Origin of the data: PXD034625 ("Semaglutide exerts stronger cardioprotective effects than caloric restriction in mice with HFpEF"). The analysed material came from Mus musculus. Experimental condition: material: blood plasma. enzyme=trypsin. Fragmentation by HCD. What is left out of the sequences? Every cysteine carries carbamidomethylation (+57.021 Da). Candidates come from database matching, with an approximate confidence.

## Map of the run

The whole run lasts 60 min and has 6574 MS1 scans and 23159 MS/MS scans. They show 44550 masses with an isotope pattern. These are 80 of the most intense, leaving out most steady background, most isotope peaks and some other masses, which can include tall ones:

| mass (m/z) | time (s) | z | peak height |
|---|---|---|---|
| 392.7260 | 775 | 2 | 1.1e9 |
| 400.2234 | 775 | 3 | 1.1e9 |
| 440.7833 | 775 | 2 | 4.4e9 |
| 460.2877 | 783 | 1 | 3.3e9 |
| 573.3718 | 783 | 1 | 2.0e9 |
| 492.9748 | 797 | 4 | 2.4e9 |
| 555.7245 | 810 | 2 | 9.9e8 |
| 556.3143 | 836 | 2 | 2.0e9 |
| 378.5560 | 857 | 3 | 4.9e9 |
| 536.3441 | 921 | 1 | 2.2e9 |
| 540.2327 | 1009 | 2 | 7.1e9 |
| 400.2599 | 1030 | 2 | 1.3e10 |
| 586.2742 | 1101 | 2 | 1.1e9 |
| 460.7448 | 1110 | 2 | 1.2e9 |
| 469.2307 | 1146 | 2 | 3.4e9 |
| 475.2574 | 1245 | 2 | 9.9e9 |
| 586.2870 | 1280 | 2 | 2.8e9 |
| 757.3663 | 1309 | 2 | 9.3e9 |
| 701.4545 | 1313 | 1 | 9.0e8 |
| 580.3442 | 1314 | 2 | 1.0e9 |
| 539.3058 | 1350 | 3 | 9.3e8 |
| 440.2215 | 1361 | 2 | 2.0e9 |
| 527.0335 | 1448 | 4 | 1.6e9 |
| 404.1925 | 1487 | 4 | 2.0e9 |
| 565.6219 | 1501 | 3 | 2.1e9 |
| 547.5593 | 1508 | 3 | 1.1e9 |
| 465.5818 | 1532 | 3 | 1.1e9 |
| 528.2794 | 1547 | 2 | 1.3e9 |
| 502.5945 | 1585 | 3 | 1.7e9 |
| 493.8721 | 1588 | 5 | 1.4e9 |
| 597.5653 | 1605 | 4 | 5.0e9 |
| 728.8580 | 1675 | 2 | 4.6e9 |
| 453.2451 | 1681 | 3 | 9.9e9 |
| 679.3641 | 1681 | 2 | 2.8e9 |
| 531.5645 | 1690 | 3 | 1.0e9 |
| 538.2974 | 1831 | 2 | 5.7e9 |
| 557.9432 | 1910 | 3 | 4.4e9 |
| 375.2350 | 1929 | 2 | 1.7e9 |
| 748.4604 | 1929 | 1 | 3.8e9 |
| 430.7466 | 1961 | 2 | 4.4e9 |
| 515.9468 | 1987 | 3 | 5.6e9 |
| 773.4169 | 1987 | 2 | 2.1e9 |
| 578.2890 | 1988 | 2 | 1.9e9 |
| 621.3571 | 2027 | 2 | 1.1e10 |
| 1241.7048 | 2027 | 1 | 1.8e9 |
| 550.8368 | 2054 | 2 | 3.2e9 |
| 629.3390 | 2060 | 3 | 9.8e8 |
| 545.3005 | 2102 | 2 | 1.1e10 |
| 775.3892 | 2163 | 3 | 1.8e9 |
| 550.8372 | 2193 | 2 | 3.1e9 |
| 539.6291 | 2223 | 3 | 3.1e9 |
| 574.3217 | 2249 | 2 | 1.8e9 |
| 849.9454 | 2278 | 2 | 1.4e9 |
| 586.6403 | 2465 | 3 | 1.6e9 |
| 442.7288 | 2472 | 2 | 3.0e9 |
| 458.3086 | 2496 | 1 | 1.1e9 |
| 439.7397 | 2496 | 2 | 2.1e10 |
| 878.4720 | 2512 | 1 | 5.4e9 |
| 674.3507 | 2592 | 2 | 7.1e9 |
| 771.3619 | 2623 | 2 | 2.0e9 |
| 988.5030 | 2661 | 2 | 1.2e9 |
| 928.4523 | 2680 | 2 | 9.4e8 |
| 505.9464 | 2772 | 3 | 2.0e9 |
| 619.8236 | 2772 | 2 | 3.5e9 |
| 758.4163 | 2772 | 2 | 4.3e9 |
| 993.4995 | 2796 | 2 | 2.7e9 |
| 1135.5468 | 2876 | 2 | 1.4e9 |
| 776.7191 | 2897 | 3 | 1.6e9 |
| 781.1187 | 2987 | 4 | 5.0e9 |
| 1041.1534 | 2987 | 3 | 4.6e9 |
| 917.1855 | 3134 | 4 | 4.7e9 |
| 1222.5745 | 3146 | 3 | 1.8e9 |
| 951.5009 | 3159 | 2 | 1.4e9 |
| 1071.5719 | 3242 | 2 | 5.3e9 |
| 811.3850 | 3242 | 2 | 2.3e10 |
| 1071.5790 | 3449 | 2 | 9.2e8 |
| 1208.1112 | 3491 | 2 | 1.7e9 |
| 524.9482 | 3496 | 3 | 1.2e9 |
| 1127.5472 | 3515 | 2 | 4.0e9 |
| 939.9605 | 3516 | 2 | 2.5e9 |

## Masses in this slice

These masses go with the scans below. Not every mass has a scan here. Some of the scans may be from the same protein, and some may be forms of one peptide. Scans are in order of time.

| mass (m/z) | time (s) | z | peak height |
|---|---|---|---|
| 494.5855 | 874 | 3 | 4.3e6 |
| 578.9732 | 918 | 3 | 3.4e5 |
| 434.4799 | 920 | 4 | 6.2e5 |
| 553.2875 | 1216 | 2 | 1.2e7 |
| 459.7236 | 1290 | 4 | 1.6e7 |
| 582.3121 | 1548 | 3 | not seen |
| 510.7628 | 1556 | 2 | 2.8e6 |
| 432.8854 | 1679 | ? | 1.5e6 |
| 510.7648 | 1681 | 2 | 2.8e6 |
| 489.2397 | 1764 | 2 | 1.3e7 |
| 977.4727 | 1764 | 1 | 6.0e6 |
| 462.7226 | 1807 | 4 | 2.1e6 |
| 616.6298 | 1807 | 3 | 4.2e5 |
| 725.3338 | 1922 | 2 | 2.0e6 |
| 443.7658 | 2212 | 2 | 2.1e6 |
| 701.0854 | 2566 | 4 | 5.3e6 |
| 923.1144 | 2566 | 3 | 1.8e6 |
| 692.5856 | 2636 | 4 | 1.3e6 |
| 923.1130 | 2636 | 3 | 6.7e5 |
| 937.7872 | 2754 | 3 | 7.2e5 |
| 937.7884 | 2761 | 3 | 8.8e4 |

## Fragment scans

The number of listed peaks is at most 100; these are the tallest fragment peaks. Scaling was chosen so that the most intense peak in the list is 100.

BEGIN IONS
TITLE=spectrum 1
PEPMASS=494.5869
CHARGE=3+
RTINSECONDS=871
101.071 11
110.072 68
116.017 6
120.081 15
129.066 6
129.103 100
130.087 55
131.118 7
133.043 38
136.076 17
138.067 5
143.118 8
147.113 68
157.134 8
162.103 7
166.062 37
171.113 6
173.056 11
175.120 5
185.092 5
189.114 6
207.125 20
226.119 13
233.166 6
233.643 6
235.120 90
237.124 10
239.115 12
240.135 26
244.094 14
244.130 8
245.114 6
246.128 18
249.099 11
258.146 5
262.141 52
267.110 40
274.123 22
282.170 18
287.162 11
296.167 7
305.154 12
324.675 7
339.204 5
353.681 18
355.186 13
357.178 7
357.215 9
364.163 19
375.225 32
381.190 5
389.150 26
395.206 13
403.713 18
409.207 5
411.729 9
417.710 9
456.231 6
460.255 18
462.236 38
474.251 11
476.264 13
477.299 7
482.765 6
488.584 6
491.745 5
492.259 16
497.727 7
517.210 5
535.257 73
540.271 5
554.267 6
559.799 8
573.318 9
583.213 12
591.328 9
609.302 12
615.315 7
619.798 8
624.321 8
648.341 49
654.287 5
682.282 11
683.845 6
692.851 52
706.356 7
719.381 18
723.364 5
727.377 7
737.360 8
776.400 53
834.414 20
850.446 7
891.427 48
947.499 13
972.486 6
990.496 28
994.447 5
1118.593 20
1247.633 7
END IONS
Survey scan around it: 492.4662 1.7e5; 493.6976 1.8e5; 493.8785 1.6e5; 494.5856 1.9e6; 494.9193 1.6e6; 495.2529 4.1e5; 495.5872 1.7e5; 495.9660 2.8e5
What each peak is: 147.113 = y1 | 262.141 = y2 | 375.225 = y3 | 535.257 = y4 | 648.341 = y5 | 324.675 = y5^2+ | 719.381 = y6 | 776.400 = y7 | 891.427 = y8 | 990.496 = y9 | 1118.593 = y10 | 559.799 = y10^2+ | 1247.633 = y11 | 624.321 = y11^2+ | 692.851 = y12^2+ | 462.236 = y12^3+ | 235.120 = b2 | 364.163 = b3 | 492.259 = b4 | 591.328 = b5 | 296.167 = b5^2+ | 706.356 = b6 | 353.681 = b6^2+ | 834.414 = b8 | 417.710 = b8^2+ | 947.499 = b9 | 474.251 = b9^2+ | 554.267 = b10^2+ | 129.103 = y1-H2O | 130.087 = y1-NH3 | 244.130 = y2-H2O | 245.114 = y2-NH3 | 357.215 = y3-H2O | 972.486 = y9-H2O | 615.315 = y11-H2O^2+ | 683.845 = y12-H2O^2+ | 573.318 = b5-H2O | 287.162 = b5-H2O^2+ | 207.125 = a2 | 488.584 = prec-H2O^3+ | 101.071 = int(GA-CO) | 129.066 = int(GA) | 173.056 = int(DG) | 239.115 = int(HE-CO) | 240.135 = int(EK-H2O) | 244.094 = int(DGA) | 246.128 = int(LC-CO) | 249.099 = int(HE-H2O) | 258.146 = int(EK) | 267.110 = int(HE) | 274.123 = int(LC) | 357.178 = int(DGAL) | 389.150 = int(CLD) | 395.206 = int(HEK) | 110.072 = immonium H | 133.043 = immonium C(cam)
Hits:
- PHEKVDGALCLDK - confident

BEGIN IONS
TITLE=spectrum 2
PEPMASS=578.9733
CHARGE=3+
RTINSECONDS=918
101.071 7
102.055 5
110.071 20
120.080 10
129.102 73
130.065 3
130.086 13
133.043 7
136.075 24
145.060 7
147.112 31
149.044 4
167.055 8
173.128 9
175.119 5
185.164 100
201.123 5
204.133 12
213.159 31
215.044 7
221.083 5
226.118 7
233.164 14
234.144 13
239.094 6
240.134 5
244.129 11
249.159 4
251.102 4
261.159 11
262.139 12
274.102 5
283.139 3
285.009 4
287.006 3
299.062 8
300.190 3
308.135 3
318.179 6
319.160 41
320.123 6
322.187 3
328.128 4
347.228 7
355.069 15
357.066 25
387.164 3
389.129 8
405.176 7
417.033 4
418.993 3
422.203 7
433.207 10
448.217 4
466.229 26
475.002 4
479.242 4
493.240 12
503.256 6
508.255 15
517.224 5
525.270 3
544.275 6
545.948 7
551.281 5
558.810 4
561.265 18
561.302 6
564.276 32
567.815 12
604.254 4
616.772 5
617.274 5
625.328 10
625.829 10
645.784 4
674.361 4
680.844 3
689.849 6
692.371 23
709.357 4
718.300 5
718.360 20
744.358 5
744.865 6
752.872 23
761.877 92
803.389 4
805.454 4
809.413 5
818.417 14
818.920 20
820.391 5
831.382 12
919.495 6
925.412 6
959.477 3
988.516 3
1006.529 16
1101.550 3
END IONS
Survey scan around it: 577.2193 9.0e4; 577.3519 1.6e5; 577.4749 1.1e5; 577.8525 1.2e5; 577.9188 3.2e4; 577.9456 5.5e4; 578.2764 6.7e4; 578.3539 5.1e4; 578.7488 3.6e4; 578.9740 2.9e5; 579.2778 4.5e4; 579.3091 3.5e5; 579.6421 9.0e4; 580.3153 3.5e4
What each peak is: 147.112 = y1 | 204.133 = y2 | 422.203 = y3 | 493.240 = y4 | 564.276 = y5 | 692.371 = y6 | 805.454 = y7 | 919.495 = y8 | 1006.529 = y9 | 567.815 = y10^2+ | 625.328 = y11^2+ | 689.849 = y12^2+ | 718.360 = y13^2+ | 479.242 = y13^3+ | 761.877 = y14^2+ | 508.255 = y14^3+ | 818.417 = y15^2+ | 545.948 = y15^3+ | 213.159 = b2 | 300.190 = b3 | 129.102 = y1-H2O | 130.086 = y1-NH3 | 405.176 = y3-NH3 | 988.516 = y9-H2O | 558.810 = y10-H2O^2+ | 680.844 = y12-H2O^2+ | 709.357 = y13-H2O^2+ | 752.872 = y14-H2O^2+ | 809.413 = y15-H2O^2+ | 185.164 = a2 | 145.060 = int(SG) | 173.128 = int(LS-CO) | 201.123 = int(LS) | 244.129 = int(DK) | 274.102 = int(SGE) | 389.129 = int(SGED) | 102.055 = immonium E | 625.829 = y11^2+ M+1 | 818.920 = y15^2+ M+1
Hits:
- VLSGEDKSNIKAAW(diox)GK - fairly confident

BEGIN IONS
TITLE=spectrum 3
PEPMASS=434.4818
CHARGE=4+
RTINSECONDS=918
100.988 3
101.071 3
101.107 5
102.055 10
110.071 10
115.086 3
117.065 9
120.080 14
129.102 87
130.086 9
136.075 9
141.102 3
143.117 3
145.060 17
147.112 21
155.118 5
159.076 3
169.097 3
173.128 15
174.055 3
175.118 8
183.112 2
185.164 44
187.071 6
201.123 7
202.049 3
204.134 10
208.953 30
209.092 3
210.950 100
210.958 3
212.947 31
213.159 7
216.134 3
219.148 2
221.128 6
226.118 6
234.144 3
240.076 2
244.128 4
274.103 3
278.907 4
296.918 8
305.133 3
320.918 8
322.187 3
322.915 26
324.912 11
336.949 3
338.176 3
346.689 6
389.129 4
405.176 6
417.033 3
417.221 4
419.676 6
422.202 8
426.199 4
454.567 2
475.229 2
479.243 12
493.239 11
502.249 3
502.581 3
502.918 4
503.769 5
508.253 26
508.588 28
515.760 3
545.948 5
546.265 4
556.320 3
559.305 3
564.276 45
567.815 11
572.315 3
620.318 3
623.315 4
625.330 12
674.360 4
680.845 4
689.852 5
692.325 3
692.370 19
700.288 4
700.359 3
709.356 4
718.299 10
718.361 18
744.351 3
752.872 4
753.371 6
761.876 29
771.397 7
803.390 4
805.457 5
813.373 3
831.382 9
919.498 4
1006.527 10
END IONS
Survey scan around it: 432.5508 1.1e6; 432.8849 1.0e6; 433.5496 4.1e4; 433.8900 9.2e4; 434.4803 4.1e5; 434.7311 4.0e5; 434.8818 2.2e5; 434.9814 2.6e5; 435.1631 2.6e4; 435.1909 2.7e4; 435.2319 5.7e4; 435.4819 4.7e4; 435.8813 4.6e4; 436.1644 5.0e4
The same neutral mass as scan 2, in a different charge state and at about the same time. Shared peaks include that scan's y10^2+, y11^2+, y12^2+, y13^2+, y13^3+, y14^2+, y14^3+ and y15^3+.
What each peak is: 147.112 = y1 | 204.134 = y2 | 422.202 = y3 | 493.239 = y4 | 564.276 = y5 | 692.370 = y6 | 346.689 = y6^2+ | 805.457 = y7 | 919.498 = y8 | 1006.527 = y9 | 503.769 = y9^2+ | 567.815 = y10^2+ | 625.330 = y11^2+ | 417.221 = y11^3+ | 689.852 = y12^2+ | 718.361 = y13^2+ | 479.243 = y13^3+ | 761.876 = y14^2+ | 508.253 = y14^3+ | 545.948 = y15^3+ | 213.159 = b2 | 129.102 = y1-H2O | 130.086 = y1-NH3 | 405.176 = y3-NH3 | 475.229 = y4-H2O | 338.176 = y6-NH3^2+ | 559.305 = y10-NH3^2+ | 680.845 = y12-H2O^2+ | 709.356 = y13-H2O^2+ | 752.872 = y14-H2O^2+ | 185.164 = a2 | 274.103 = int(SGE) | 389.129 = int(SGED) | 101.107 = immonium K | 102.055 = immonium E | 508.588 = y14^3+ M+1 | 753.371 = y14-H2O^2+ M+1
Hits:
- VLSGEDKSNIKAAW(diox)GK - fairly confident

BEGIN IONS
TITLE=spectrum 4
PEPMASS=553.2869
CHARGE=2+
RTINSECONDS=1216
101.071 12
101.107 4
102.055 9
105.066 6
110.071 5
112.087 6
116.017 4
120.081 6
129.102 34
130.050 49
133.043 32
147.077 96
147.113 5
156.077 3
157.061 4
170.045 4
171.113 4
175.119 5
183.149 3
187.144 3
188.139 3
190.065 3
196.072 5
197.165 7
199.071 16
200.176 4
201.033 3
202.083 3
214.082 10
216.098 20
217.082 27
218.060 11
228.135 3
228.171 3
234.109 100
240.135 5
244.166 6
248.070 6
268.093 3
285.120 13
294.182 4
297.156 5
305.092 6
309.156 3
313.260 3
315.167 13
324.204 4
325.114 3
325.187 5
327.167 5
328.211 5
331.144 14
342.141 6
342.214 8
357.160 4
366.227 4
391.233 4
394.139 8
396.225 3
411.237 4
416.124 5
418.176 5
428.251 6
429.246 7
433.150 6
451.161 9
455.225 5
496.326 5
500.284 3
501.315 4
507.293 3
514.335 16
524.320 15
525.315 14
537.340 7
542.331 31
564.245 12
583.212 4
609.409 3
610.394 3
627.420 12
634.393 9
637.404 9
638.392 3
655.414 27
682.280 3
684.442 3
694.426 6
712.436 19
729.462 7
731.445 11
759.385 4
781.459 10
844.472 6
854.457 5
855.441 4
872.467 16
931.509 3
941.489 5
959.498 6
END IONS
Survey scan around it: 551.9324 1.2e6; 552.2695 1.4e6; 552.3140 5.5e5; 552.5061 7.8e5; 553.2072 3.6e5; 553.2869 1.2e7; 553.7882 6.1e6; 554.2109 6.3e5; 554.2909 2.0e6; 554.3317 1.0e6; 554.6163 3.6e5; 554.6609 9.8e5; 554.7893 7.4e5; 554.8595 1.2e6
What each peak is: 147.077 = y1 | 234.109 = y2 | 394.139 = y3 | 451.161 = y4 | 564.245 = y5 | 228.171 = b2 | 342.214 = b3 | 429.246 = b4 | 542.331 = b5 | 655.414 = b6 | 328.211 = b6^2+ | 712.436 = b7 | 872.467 = b8 | 959.498 = b9 | 130.050 = y1-NH3 | 216.098 = y2-H2O | 217.082 = y2-NH3 | 433.150 = y4-H2O | 324.204 = b3-H2O | 325.187 = b3-NH3 | 411.237 = b4-H2O | 524.320 = b5-H2O | 637.404 = b6-H2O | 638.392 = b6-NH3 | 694.426 = b7-H2O | 854.457 = b8-H2O | 855.441 = b8-NH3 | 941.489 = b9-H2O | 101.107 = a1 | 200.176 = a2 | 514.335 = a5 | 627.420 = a6 | 684.442 = a7 | 844.472 = a8 | 931.509 = a9 | 171.113 = int(LG) | 190.065 = int(GC-CO) | 202.083 = int(NS) | 218.060 = int(GC) | 248.070 = int(CS) | 297.156 = int(NSI-H2O) | 305.092 = int(GCS) | 315.167 = int(NSI) | 331.144 = int(LGC) | 418.176 = int(LGCS) | 428.251 = int(NSIL) | 101.071 = immonium Q | 133.043 = immonium C(cam)
Hits:
- KVNSILGCSQ - confident

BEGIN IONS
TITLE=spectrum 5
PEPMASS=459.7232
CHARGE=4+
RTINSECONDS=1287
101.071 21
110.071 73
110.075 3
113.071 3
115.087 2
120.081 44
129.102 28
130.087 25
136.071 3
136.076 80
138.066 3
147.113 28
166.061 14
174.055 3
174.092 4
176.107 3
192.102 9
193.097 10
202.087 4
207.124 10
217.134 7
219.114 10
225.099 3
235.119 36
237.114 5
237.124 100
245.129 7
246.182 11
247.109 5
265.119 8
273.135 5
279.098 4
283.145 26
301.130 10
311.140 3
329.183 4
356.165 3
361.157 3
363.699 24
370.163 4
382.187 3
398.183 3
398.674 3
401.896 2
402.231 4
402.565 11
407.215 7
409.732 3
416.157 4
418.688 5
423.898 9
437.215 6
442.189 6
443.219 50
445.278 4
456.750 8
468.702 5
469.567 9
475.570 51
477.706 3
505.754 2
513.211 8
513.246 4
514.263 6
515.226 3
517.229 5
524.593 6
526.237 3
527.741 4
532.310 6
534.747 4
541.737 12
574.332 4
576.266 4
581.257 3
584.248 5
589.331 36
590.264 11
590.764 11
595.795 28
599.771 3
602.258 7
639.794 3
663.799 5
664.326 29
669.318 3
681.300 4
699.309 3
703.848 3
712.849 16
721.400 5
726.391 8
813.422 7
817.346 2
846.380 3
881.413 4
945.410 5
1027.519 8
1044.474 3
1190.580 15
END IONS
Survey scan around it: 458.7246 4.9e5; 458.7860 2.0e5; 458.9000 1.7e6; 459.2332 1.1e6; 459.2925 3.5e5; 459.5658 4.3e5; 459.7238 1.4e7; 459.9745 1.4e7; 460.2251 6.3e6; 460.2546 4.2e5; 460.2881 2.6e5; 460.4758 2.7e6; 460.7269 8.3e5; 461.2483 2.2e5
What each peak is: none
Hits: no peptide assigned

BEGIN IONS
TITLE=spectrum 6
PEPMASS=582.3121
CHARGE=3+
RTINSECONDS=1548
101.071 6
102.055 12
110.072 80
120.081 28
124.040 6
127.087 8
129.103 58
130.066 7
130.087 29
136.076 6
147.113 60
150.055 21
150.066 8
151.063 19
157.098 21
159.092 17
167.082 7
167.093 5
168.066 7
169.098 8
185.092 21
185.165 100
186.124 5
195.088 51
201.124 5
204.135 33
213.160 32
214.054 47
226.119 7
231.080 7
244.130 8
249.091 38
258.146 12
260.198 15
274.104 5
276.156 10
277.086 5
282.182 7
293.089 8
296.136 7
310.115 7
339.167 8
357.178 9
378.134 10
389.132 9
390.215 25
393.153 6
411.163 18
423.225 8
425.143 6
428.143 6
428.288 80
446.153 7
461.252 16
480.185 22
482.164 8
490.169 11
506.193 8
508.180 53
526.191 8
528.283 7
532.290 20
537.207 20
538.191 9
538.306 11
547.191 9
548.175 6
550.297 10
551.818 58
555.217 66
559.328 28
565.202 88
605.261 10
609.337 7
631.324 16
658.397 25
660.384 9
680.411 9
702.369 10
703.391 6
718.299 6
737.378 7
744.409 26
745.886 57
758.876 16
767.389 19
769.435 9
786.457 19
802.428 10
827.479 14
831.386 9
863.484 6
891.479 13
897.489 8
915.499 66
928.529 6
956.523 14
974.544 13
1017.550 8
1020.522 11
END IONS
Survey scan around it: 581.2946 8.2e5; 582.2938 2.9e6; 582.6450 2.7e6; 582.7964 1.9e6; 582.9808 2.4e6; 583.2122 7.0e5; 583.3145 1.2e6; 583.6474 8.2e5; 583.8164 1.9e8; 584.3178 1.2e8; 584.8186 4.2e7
What each peak is: 147.113 = y1 | 204.135 = y2 | 390.215 = y3 | 461.252 = y4 | 532.290 = y5 | 660.384 = y6 | 974.544 = y9 | 551.818 = y10^2+ | 609.337 = y11^2+ | 702.369 = y13^2+ | 745.886 = y14^2+ | 802.428 = y15^2+ | 129.103 = y1-H2O | 130.087 = y1-NH3 | 186.124 = y2-H2O | 737.378 = y14-NH3^2+ | 102.055 = immonium E | 159.092 = immonium W
Hits:
- (ac)-VLSGEDKSNIKAAWGK - confident
Further peaks fit a co-eluting peptide: TM(ox)EQVMPALK, charge 2, m/z 582.29; its peaks: 249.091 = b2 | 260.198 = y2 | 378.134 = b3 | 428.288 = y4 | 506.193 = b4 | 559.328 = y5 | 605.261 = b5 | 658.397 = y6 | 786.457 = y7 | 915.499 = y8

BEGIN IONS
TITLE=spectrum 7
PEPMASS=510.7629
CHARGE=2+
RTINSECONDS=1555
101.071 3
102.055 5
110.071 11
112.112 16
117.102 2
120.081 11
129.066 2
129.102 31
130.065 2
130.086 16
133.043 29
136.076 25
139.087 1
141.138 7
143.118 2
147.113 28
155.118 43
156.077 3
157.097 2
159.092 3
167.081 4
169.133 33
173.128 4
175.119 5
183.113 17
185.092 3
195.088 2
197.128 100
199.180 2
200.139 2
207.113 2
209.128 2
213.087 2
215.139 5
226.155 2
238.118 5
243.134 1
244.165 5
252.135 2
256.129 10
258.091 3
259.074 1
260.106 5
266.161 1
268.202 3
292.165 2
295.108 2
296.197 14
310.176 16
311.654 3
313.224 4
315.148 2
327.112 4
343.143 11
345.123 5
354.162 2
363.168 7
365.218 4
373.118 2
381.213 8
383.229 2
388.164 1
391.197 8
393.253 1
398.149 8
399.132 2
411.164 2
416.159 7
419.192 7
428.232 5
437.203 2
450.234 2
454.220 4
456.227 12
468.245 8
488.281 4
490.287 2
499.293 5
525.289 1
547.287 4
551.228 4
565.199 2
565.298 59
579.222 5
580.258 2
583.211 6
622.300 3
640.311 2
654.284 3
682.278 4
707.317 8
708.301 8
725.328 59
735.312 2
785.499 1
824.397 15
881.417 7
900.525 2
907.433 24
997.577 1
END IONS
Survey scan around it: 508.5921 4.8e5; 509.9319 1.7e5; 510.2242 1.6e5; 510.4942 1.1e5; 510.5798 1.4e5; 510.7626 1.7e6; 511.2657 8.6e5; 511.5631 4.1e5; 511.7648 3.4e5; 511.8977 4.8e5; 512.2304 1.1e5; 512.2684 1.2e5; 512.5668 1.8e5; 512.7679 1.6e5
What each peak is: 147.113 = y1 | 310.176 = y2 | 381.213 = y3 | 468.245 = y4 | 565.298 = y5 | 725.328 = y6 | 363.168 = y6^2+ | 824.397 = y7 | 881.417 = y8 | 197.128 = b2 | 296.197 = b3 | 456.227 = b4 | 640.311 = b6 | 129.102 = y1-H2O | 130.086 = y1-NH3 | 292.165 = y2-H2O | 450.234 = y4-H2O | 547.287 = y5-H2O | 707.317 = y6-H2O | 708.301 = y6-NH3 | 354.162 = y6-H2O^2+ | 622.300 = b6-H2O | 112.112 = a1 | 169.133 = a2 | 268.202 = a3 | 428.232 = a4 | 157.097 = int(GV) | 167.081 = int(PS-H2O) | 185.092 = int(PS) | 238.118 = int(PSA-H2O) | 256.129 = int(PSA) | 258.091 = int(CP) | 260.106 = int(VC) | 327.112 = int(CPS-H2O) | 345.123 = int(CPS) | 416.159 = int(CPSA) | 419.192 = int(PSAY) | 133.043 = immonium C(cam) | 136.076 = immonium Y
Hits:
- (+26)-IGVCPSAYK - leaning

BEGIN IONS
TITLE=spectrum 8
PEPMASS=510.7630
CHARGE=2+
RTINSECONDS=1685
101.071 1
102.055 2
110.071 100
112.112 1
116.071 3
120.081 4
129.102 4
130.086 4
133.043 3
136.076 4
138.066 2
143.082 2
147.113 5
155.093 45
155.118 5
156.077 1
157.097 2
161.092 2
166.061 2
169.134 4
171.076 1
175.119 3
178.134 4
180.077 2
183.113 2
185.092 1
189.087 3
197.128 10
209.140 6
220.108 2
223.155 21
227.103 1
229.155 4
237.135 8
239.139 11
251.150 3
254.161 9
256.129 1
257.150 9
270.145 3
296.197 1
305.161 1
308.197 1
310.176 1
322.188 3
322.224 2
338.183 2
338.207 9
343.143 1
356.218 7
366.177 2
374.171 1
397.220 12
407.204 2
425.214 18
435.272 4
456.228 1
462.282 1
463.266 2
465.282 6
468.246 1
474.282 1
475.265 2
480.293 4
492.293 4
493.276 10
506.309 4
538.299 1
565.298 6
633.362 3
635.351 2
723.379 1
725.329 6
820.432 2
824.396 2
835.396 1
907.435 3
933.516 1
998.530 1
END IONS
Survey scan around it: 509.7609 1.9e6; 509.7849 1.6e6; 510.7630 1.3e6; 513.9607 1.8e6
What each peak is: 147.113 = y1 | 310.176 = y2 | 468.246 = y4 | 565.298 = y5 | 725.329 = y6 | 824.396 = y7 | 197.128 = b2 | 296.197 = b3 | 456.228 = b4 | 129.102 = y1-H2O | 130.086 = y1-NH3 | 112.112 = a1 | 169.134 = a2 | 133.043 = immonium C(cam) | 136.076 = immonium Y
Hits:
- (+26)-IGVCPSAYK - doubtful

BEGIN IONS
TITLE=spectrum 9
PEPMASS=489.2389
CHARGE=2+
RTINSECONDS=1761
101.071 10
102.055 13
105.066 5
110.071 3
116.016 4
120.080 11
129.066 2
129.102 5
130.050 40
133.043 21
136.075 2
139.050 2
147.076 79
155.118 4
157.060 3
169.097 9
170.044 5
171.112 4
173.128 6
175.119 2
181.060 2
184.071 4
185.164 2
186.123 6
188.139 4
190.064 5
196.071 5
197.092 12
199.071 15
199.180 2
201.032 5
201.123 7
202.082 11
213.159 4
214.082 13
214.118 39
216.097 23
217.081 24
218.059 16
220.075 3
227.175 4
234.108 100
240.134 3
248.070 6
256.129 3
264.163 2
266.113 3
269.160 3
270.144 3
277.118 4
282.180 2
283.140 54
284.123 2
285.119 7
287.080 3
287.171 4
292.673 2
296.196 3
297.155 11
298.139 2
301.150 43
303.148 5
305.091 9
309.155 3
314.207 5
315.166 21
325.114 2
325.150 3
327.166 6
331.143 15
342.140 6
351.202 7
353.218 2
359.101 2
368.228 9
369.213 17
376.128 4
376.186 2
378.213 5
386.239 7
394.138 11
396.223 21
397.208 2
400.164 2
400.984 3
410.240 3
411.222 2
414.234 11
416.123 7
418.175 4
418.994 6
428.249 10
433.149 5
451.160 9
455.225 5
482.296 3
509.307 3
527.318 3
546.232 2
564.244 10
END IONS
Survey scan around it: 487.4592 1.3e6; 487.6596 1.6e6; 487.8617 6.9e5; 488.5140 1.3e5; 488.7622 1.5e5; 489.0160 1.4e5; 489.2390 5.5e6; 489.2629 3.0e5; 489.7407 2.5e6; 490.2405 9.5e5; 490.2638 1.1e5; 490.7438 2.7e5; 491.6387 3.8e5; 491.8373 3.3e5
Compared with scan 4, this peptide measures about 128.10 Da lighter. Recurring here: that scan's y1, y2, y3, y4 and y5. Moved by the same mass: that scan's b3 to 214.118 (b2 here), b4 to 301.150 (b3 here), b5 to 414.234 (b4 here), b6 to 527.318 (b5 here).
What each peak is: 147.076 = y1 | 234.108 = y2 | 394.138 = y3 | 451.160 = y4 | 564.244 = y5 | 214.118 = b2 | 301.150 = b3 | 414.234 = b4 | 527.318 = b5 | 129.066 = y1-H2O | 130.050 = y1-NH3 | 216.097 = y2-H2O | 217.081 = y2-NH3 | 376.128 = y3-H2O | 433.149 = y4-H2O | 546.232 = y5-H2O | 197.092 = b2-NH3 | 283.140 = b3-H2O | 284.123 = b3-NH3 | 396.223 = b4-H2O | 397.208 = b4-NH3 | 509.307 = b5-H2O | 186.123 = a2 | 386.239 = a4 | 171.112 = int(LG) | 173.128 = int(SI-CO) | 184.071 = int(NS-H2O) | 190.064 = int(GC-CO) | 199.180 = int(IL-CO) | 201.123 = int(SI) | 202.082 = int(NS) | 218.059 = int(GC) | 220.075 = int(CS-CO) | 227.175 = int(IL) | 248.070 = int(CS) | 287.080 = int(GCS-H2O) | 296.196 = int(SIL-H2O) | 297.155 = int(NSI-H2O) | 305.091 = int(GCS) | 314.207 = int(SIL) | 315.166 = int(NSI) | 331.143 = int(LGC) | 418.175 = int(LGCS) | 428.249 = int(NSIL) | 101.071 = immonium Q | 133.043 = immonium C(cam)
Hits:
- VNSILGCSQ - confident

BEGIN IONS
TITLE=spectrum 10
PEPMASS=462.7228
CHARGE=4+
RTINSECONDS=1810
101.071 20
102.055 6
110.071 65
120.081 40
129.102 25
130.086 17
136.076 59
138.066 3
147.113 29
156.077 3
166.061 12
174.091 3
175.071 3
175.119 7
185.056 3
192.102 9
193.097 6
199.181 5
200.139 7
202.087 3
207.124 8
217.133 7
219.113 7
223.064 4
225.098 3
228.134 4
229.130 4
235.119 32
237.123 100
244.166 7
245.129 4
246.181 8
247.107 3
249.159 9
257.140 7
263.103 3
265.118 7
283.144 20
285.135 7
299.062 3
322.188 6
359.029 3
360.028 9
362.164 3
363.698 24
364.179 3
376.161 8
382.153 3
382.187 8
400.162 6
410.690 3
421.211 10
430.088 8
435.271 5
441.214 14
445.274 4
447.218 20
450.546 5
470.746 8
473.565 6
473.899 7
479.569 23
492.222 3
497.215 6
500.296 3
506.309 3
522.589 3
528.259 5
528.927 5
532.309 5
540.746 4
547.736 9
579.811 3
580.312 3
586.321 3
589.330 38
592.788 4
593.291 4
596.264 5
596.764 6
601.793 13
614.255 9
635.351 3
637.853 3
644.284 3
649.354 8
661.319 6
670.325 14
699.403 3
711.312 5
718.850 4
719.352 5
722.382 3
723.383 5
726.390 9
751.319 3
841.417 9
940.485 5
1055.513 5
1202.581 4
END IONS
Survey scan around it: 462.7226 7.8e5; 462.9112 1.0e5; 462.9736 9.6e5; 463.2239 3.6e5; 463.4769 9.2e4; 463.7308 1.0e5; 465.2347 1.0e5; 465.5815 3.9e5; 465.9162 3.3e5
What each peak is: 147.113 = y1 | 246.181 = y2 | 445.274 = y4 | 532.309 = y5 | 589.330 = y6 | 726.390 = y7 | 363.698 = y7^2+ | 841.417 = y8 | 421.211 = y8^2+ | 940.485 = y9 | 470.746 = y9^2+ | 1055.513 = y10 | 528.259 = y10^2+ | 1202.581 = y11 | 601.793 = y11^2+ | 670.325 = y12^2+ | 447.218 = y12^3+ | 718.850 = y13^2+ | 479.569 = y13^3+ | 265.118 = b2 | 492.222 = b13^3+ | 129.102 = y1-H2O | 130.086 = y1-NH3 | 592.788 = y11-H2O^2+ | 661.319 = y12-H2O^2+ | 247.107 = b2-H2O | 237.123 = a2 | 200.139 = int(QV-CO) | 207.124 = int(PH-CO) | 217.133 = int(FP-CO) | 228.134 = int(QV) | 235.119 = int(PH) | 245.129 = int(FP) | 257.140 = int(HF-CO) | 263.103 = int(FD) | 285.135 = int(HF) | 382.187 = int(FPH) | 400.162 = int(HFD) | 497.215 = int(PHFD) | 711.312 = int(PHFDVS(fo)) | 101.071 = immonium Q | 110.071 = immonium H | 120.081 = immonium F | 136.076 = immonium Y | 593.291 = y11-H2O^2+ M+1 | 719.352 = y13^2+ M+1
Hits:
- TYFPHFDVS(fo)HGSAQVK - fairly confident

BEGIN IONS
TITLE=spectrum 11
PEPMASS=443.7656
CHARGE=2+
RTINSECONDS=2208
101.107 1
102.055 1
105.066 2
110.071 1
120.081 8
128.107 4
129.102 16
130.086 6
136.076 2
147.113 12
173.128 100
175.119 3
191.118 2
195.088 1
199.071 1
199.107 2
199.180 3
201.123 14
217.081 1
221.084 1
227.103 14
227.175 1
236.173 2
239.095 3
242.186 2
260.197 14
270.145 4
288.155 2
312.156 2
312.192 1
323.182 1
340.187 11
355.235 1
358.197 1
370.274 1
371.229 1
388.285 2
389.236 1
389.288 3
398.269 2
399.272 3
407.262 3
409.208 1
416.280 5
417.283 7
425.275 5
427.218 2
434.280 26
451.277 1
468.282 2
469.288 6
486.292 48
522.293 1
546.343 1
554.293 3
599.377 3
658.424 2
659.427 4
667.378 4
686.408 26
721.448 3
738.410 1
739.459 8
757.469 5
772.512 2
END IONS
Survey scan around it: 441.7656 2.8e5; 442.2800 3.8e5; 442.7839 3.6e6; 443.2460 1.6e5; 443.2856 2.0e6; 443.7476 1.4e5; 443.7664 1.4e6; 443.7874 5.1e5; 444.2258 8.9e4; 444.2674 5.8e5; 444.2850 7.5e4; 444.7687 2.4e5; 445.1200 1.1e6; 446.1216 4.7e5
What each peak is: 147.113 = y1 | 260.197 = y2 | 389.236 = y3 | 486.292 = y4 | 599.377 = y5 | 686.408 = y6 | 201.123 = b2 | 288.155 = b3 | 129.102 = y1-H2O | 130.086 = y1-NH3 | 242.186 = y2-H2O | 371.229 = y3-H2O | 468.282 = y4-H2O | 270.145 = b3-H2O | 173.128 = a2 | 199.107 = int(PE-CO) | 227.103 = int(PE) | 340.187 = int(IPE) | 427.218 = int(SIPE) | 101.107 = immonium K | 102.055 = immonium E
Hits:
- SISIPELK - confident

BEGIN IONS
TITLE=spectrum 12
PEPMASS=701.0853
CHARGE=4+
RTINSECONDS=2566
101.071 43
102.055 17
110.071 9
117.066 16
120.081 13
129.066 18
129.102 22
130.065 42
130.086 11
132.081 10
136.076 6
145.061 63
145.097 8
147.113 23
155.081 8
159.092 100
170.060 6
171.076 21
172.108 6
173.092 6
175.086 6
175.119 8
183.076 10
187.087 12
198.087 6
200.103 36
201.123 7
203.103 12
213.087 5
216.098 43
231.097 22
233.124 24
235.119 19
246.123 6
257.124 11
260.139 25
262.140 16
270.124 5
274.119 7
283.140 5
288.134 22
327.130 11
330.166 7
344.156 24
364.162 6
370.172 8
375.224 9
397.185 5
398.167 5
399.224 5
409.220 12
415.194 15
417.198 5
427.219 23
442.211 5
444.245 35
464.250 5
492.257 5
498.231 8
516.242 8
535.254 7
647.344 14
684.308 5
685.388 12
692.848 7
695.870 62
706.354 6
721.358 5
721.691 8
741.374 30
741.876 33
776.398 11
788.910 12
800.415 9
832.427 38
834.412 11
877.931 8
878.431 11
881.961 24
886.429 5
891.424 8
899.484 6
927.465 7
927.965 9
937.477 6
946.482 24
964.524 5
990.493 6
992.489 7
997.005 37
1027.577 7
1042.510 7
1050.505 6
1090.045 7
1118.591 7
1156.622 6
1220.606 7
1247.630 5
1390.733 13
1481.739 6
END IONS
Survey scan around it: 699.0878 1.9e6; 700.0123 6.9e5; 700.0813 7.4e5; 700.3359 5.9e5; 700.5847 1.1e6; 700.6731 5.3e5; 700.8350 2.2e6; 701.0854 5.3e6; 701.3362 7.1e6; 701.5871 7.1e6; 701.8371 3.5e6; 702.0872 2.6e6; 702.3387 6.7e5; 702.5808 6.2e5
What each peak is: none
Hits: unknown

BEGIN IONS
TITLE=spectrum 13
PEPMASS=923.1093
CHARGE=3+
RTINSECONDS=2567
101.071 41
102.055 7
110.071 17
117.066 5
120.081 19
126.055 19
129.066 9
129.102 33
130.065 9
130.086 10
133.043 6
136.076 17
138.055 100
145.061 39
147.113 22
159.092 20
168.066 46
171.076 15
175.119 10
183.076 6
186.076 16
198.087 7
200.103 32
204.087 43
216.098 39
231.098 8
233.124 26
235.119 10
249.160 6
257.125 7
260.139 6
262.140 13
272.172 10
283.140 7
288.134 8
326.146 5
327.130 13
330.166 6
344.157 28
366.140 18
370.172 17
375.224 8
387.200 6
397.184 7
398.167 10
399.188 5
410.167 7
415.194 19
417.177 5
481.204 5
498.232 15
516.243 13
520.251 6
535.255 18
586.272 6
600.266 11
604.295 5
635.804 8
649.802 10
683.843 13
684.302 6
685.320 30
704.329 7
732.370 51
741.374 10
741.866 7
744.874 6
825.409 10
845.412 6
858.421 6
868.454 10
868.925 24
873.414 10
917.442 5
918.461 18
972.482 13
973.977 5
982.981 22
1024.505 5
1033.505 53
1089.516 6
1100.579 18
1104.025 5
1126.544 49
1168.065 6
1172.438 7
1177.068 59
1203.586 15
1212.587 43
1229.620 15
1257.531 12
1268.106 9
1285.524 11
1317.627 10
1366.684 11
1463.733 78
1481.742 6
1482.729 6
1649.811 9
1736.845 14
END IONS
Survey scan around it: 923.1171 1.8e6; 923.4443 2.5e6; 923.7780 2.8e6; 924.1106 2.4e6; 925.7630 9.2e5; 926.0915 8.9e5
What each peak is: none
Hits: not identified

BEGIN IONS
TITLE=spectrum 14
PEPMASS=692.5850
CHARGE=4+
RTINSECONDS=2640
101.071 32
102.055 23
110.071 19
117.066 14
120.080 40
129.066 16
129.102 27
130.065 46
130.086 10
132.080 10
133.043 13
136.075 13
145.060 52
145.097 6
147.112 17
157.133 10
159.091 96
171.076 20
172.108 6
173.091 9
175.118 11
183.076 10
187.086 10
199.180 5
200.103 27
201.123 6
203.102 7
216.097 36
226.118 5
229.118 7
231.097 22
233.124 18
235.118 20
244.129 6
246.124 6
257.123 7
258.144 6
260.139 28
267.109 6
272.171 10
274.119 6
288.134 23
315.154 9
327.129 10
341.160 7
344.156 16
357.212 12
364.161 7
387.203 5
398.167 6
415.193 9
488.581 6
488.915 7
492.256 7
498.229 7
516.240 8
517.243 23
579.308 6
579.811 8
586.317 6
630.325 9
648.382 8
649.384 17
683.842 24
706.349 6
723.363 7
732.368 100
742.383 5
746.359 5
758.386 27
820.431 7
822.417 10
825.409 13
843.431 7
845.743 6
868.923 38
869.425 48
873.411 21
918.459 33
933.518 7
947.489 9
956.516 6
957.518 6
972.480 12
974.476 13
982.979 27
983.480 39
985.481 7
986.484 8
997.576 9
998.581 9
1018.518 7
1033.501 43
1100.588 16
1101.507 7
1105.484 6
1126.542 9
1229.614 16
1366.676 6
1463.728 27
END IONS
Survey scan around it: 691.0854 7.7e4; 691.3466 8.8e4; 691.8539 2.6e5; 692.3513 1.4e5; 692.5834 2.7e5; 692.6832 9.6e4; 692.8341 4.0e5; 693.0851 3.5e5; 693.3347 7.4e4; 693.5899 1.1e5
What each peak is: 147.112 = y1 | 244.129 = y2 | 357.212 = y3 | 517.243 = y4 | 630.325 = y5 | 758.386 = y7 | 873.411 = y8 | 972.480 = y9 | 1229.614 = y11 | 1366.676 = y12 | 683.842 = y12^2+ | 1463.728 = y13 | 732.368 = y13^2+ | 488.581 = y13^3+ | 825.409 = y14^2+ | 868.923 = y15^2+ | 918.459 = y16^2+ | 982.979 = y17^2+ | 1033.501 = y18^2+ | 1126.542 = y19^2+ | 145.060 = b2 | 216.097 = b3 | 344.156 = b4 | 415.193 = b5 | 516.240 = b6 | 129.102 = y1-H2O | 130.086 = y1-NH3 | 226.118 = y2-H2O | 723.363 = y13-H2O^2+ | 327.129 = b4-NH3 | 398.167 = b5-NH3 | 498.229 = b6-H2O | 117.066 = a2 | 129.066 = int(GA) | 145.097 = int(AT-CO) | 172.108 = int(AQ-CO) | 173.091 = int(AT) | 200.103 = int(AQ) | 201.123 = int(EV-CO) | 203.102 = int(TE-CO) | 229.118 = int(EV) | 231.097 = int(TE) | 235.118 = int(PH) | 246.124 = int(SW-CO) | 257.123 = int(GAQ) | 258.144 = int(EK) | 260.139 = int(TW-CO) | 267.109 = int(HE) | 274.119 = int(SW) | 288.134 = int(TW) | 364.161 = int(PHE) | 387.203 = int(LCL) | 492.256 = int(PHEK) | 706.349 = int(PHEKVD) | 101.071 = immonium Q | 102.055 = immonium E | 110.071 = immonium H | 133.043 = immonium C(cam) | 159.091 = immonium W | 488.915 = y13^3+ M+1 | 869.425 = y15^2+ M+1 | 983.480 = y17^2+ M+1
Hits:
- SGAQATWTEVSWPHEKVDGALCLD(-h2o)K - fairly confident

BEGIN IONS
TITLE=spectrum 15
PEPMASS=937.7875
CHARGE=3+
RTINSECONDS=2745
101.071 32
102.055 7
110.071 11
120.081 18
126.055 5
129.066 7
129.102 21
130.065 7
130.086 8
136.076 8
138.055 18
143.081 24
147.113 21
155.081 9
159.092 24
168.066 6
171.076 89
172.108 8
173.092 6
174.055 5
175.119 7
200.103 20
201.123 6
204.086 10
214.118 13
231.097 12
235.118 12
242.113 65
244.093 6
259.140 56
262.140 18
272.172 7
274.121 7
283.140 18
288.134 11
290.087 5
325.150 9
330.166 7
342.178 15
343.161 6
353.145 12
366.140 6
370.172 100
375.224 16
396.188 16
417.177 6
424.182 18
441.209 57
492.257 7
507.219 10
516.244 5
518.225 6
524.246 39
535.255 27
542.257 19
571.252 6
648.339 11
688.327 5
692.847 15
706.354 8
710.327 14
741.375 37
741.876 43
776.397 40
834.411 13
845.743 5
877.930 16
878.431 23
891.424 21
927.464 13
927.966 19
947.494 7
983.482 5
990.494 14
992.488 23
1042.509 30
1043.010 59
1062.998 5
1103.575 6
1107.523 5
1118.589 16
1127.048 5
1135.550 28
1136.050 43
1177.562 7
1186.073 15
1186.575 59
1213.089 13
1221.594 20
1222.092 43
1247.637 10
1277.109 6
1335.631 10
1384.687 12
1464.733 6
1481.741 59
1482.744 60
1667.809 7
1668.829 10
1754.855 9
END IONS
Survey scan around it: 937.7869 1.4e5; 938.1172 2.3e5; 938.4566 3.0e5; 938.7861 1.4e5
Against scan 1, the neutral mass is about 1329.60 Da heavier. Shared peaks include that scan's y4, y5, y7, y8, y9, y10, y11 and y12^2+.
What each peak is: 147.113 = y1 | 262.140 = y2 | 375.224 = y3 | 535.255 = y4 | 648.339 = y5 | 776.397 = y7 | 891.424 = y8 | 990.494 = y9 | 1118.589 = y10 | 1247.637 = y11 | 1384.687 = y12 | 692.847 = y12^2+ | 1481.741 = y13 | 741.375 = y13^2+ | 1667.809 = y14 | 834.411 = y14^2+ | 1754.855 = y15 | 877.930 = y15^2+ | 927.464 = y16^2+ | 1042.509 = y18^2+ | 1135.550 = y19^2+ | 1186.073 = y20^2+ | 1221.594 = y21^2+ | 171.076 = b2 | 242.113 = b3 | 370.172 = b4 | 441.209 = b5 | 542.257 = b6 | 129.102 = y1-H2O | 130.086 = y1-NH3 | 518.225 = y4-NH3 | 1177.562 = y20-NH3^2+ | 1277.109 = y22-NH3^2+ | 353.145 = b4-NH3 | 424.182 = b5-NH3 | 524.246 = b6-H2O | 710.327 = b7-H2O | 143.081 = a2 | 214.118 = a3 | 342.178 = a4 | 129.066 = int(GA) | 155.081 = int(AT-H2O) | 172.108 = int(AQ-CO) | 173.092 = int(AT) | 200.103 = int(AQ) | 231.097 = int(TE) | 235.118 = int(PH) | 244.093 = int(DGA) | 274.121 = int(SW) | 288.134 = int(TW) | 330.166 = int(TEV) | 343.161 = int(VDGA) | 417.177 = int(WTE) | 492.257 = int(PHEK) | 516.244 = int(WTEV) | 706.354 = int(PHEKVD) | 101.071 = immonium Q | 102.055 = immonium E | 110.071 = immonium H | 159.092 = immonium W | 741.876 = y13^2+ M+1 | 878.431 = y15^2+ M+1 | 927.966 = y16^2+ M+1 | 1043.010 = y18^2+ M+1 | 1136.050 = y19^2+ M+1 | 1222.092 = y21^2+ M+1 | 1482.744 = y13 M+1
Hits:
- (+26)-SGAQATWTEVSWPHEKVDGALCLDK - fairly confident

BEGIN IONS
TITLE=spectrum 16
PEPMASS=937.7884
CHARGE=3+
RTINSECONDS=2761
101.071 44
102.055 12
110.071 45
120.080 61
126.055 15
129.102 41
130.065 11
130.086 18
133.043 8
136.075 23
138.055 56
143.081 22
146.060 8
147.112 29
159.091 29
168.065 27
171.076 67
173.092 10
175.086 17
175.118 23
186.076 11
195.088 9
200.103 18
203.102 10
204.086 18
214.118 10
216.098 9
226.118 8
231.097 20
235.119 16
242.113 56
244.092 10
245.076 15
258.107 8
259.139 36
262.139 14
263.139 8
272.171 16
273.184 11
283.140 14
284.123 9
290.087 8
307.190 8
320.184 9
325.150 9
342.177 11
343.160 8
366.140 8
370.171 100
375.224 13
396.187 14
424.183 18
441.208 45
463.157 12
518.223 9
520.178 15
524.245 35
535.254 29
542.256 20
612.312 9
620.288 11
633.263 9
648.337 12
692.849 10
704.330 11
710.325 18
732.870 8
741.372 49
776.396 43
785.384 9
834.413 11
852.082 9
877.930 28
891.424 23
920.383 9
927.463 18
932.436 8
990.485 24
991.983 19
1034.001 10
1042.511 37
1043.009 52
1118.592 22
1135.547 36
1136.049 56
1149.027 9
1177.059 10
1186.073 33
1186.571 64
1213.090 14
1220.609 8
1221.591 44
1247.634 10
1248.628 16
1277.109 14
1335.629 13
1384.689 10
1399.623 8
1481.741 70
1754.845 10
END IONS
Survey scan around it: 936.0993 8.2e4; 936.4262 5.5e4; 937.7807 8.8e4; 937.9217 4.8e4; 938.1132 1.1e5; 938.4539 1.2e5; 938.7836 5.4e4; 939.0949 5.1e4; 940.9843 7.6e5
The same precursor as scan 15 and at about the same time. Recurring here: scan 15's y14^2+, y15, y15^2+, y16^2+, y18^2+, y19^2+, y20^2+ and y21^2+.
What each peak is: 147.112 = y1 | 262.139 = y2 | 375.224 = y3 | 535.254 = y4 | 648.337 = y5 | 776.396 = y7 | 891.424 = y8 | 990.485 = y9 | 1118.592 = y10 | 1247.634 = y11 | 1384.689 = y12 | 692.849 = y12^2+ | 1481.741 = y13 | 741.372 = y13^2+ | 834.413 = y14^2+ | 1754.845 = y15 | 877.930 = y15^2+ | 927.463 = y16^2+ | 991.983 = y17^2+ | 1042.511 = y18^2+ | 1135.547 = y19^2+ | 1186.073 = y20^2+ | 1221.591 = y21^2+ | 171.076 = b2 | 242.113 = b3 | 370.171 = b4 | 441.208 = b5 | 542.256 = b6 | 129.102 = y1-H2O | 130.086 = y1-NH3 | 518.223 = y4-NH3 | 1034.001 = y18-NH3^2+ | 1177.059 = y20-H2O^2+ | 1277.109 = y22-NH3^2+ | 424.183 = b5-NH3 | 524.245 = b6-H2O | 710.325 = b7-H2O | 143.081 = a2 | 214.118 = a3 | 342.177 = a4 | 173.092 = int(AT) | 200.103 = int(AQ) | 203.102 = int(TE-CO) | 231.097 = int(TE) | 235.119 = int(PH) | 244.092 = int(DGA) | 343.160 = int(VDGA) | 101.071 = immonium Q | 102.055 = immonium E | 110.071 = immonium H | 133.043 = immonium C(cam) | 159.091 = immonium W | 1043.009 = y18^2+ M+1 | 1136.049 = y19^2+ M+1 | 1186.571 = y20^2+ M+1 | 1248.628 = y11 M+1
Hits:
- (+26)-SGAQATWTEVSWPHEKVDGALCLDK - fairly confident

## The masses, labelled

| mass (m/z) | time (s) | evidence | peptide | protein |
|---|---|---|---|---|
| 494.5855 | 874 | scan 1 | PHEKVDGALCLDK | Hpx |
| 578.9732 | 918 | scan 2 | VLSGEDKSNIKAAW(diox)GK | Hba (or a close relative) |
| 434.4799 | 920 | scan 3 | VLSGEDKSNIKAAW(diox)GK | Hba (or a close relative) |
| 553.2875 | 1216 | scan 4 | KVNSILGCSQ | Hpx |
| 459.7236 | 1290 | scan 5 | no label | - |
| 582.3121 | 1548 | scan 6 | (ac)-VLSGEDKSNIKAAWGK | Hba (or a close relative) |
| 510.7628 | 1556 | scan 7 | (+26)-IGVCPSAYK (uncertain) | Psap, if the peptide is right |
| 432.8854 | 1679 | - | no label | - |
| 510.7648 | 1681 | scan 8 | (+26)-IGVCPSAYK (only a guess) | Psap, if the peptide is right |
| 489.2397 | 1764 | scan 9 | VNSILGCSQ | Hpx |
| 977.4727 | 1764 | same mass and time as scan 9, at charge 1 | VNSILGCSQ | Hpx |
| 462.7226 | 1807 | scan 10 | TYFPHFDVS(fo)HGSAQVK | Hba (or a close relative) |
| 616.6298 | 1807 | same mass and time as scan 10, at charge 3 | TYFPHFDVS(fo)HGSAQVK | Hba (or a close relative) |
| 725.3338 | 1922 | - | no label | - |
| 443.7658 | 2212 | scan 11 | SISIPELK | Adgrg6 |
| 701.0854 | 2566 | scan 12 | no label | - |
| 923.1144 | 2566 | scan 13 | no label | - |
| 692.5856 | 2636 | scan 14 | SGAQATWTEVSWPHEKVDGALCLD(-h2o)K | Hpx |
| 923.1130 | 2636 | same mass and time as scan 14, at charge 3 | SGAQATWTEVSWPHEKVDGALCLD(-h2o)K | Hpx |
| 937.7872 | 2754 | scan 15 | (+26)-SGAQATWTEVSWPHEKVDGALCLDK | Hpx |
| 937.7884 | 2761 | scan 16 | (+26)-SGAQATWTEVSWPHEKVDGALCLDK | Hpx |

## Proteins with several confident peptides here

- Scans 1, 4, 9, 14, 15 and 16: 4 peptides of Hemopexin (Hpx, Q91X72). These scans cover residues 385-409 and 451-460 of its 460 residues.
- Scans 2, 3, 6 and 10: 2 peptides of Hemoglobin subunit alpha (Hba, P01942). These scans cover residues 2-17 and 42-57 of its 142 residues.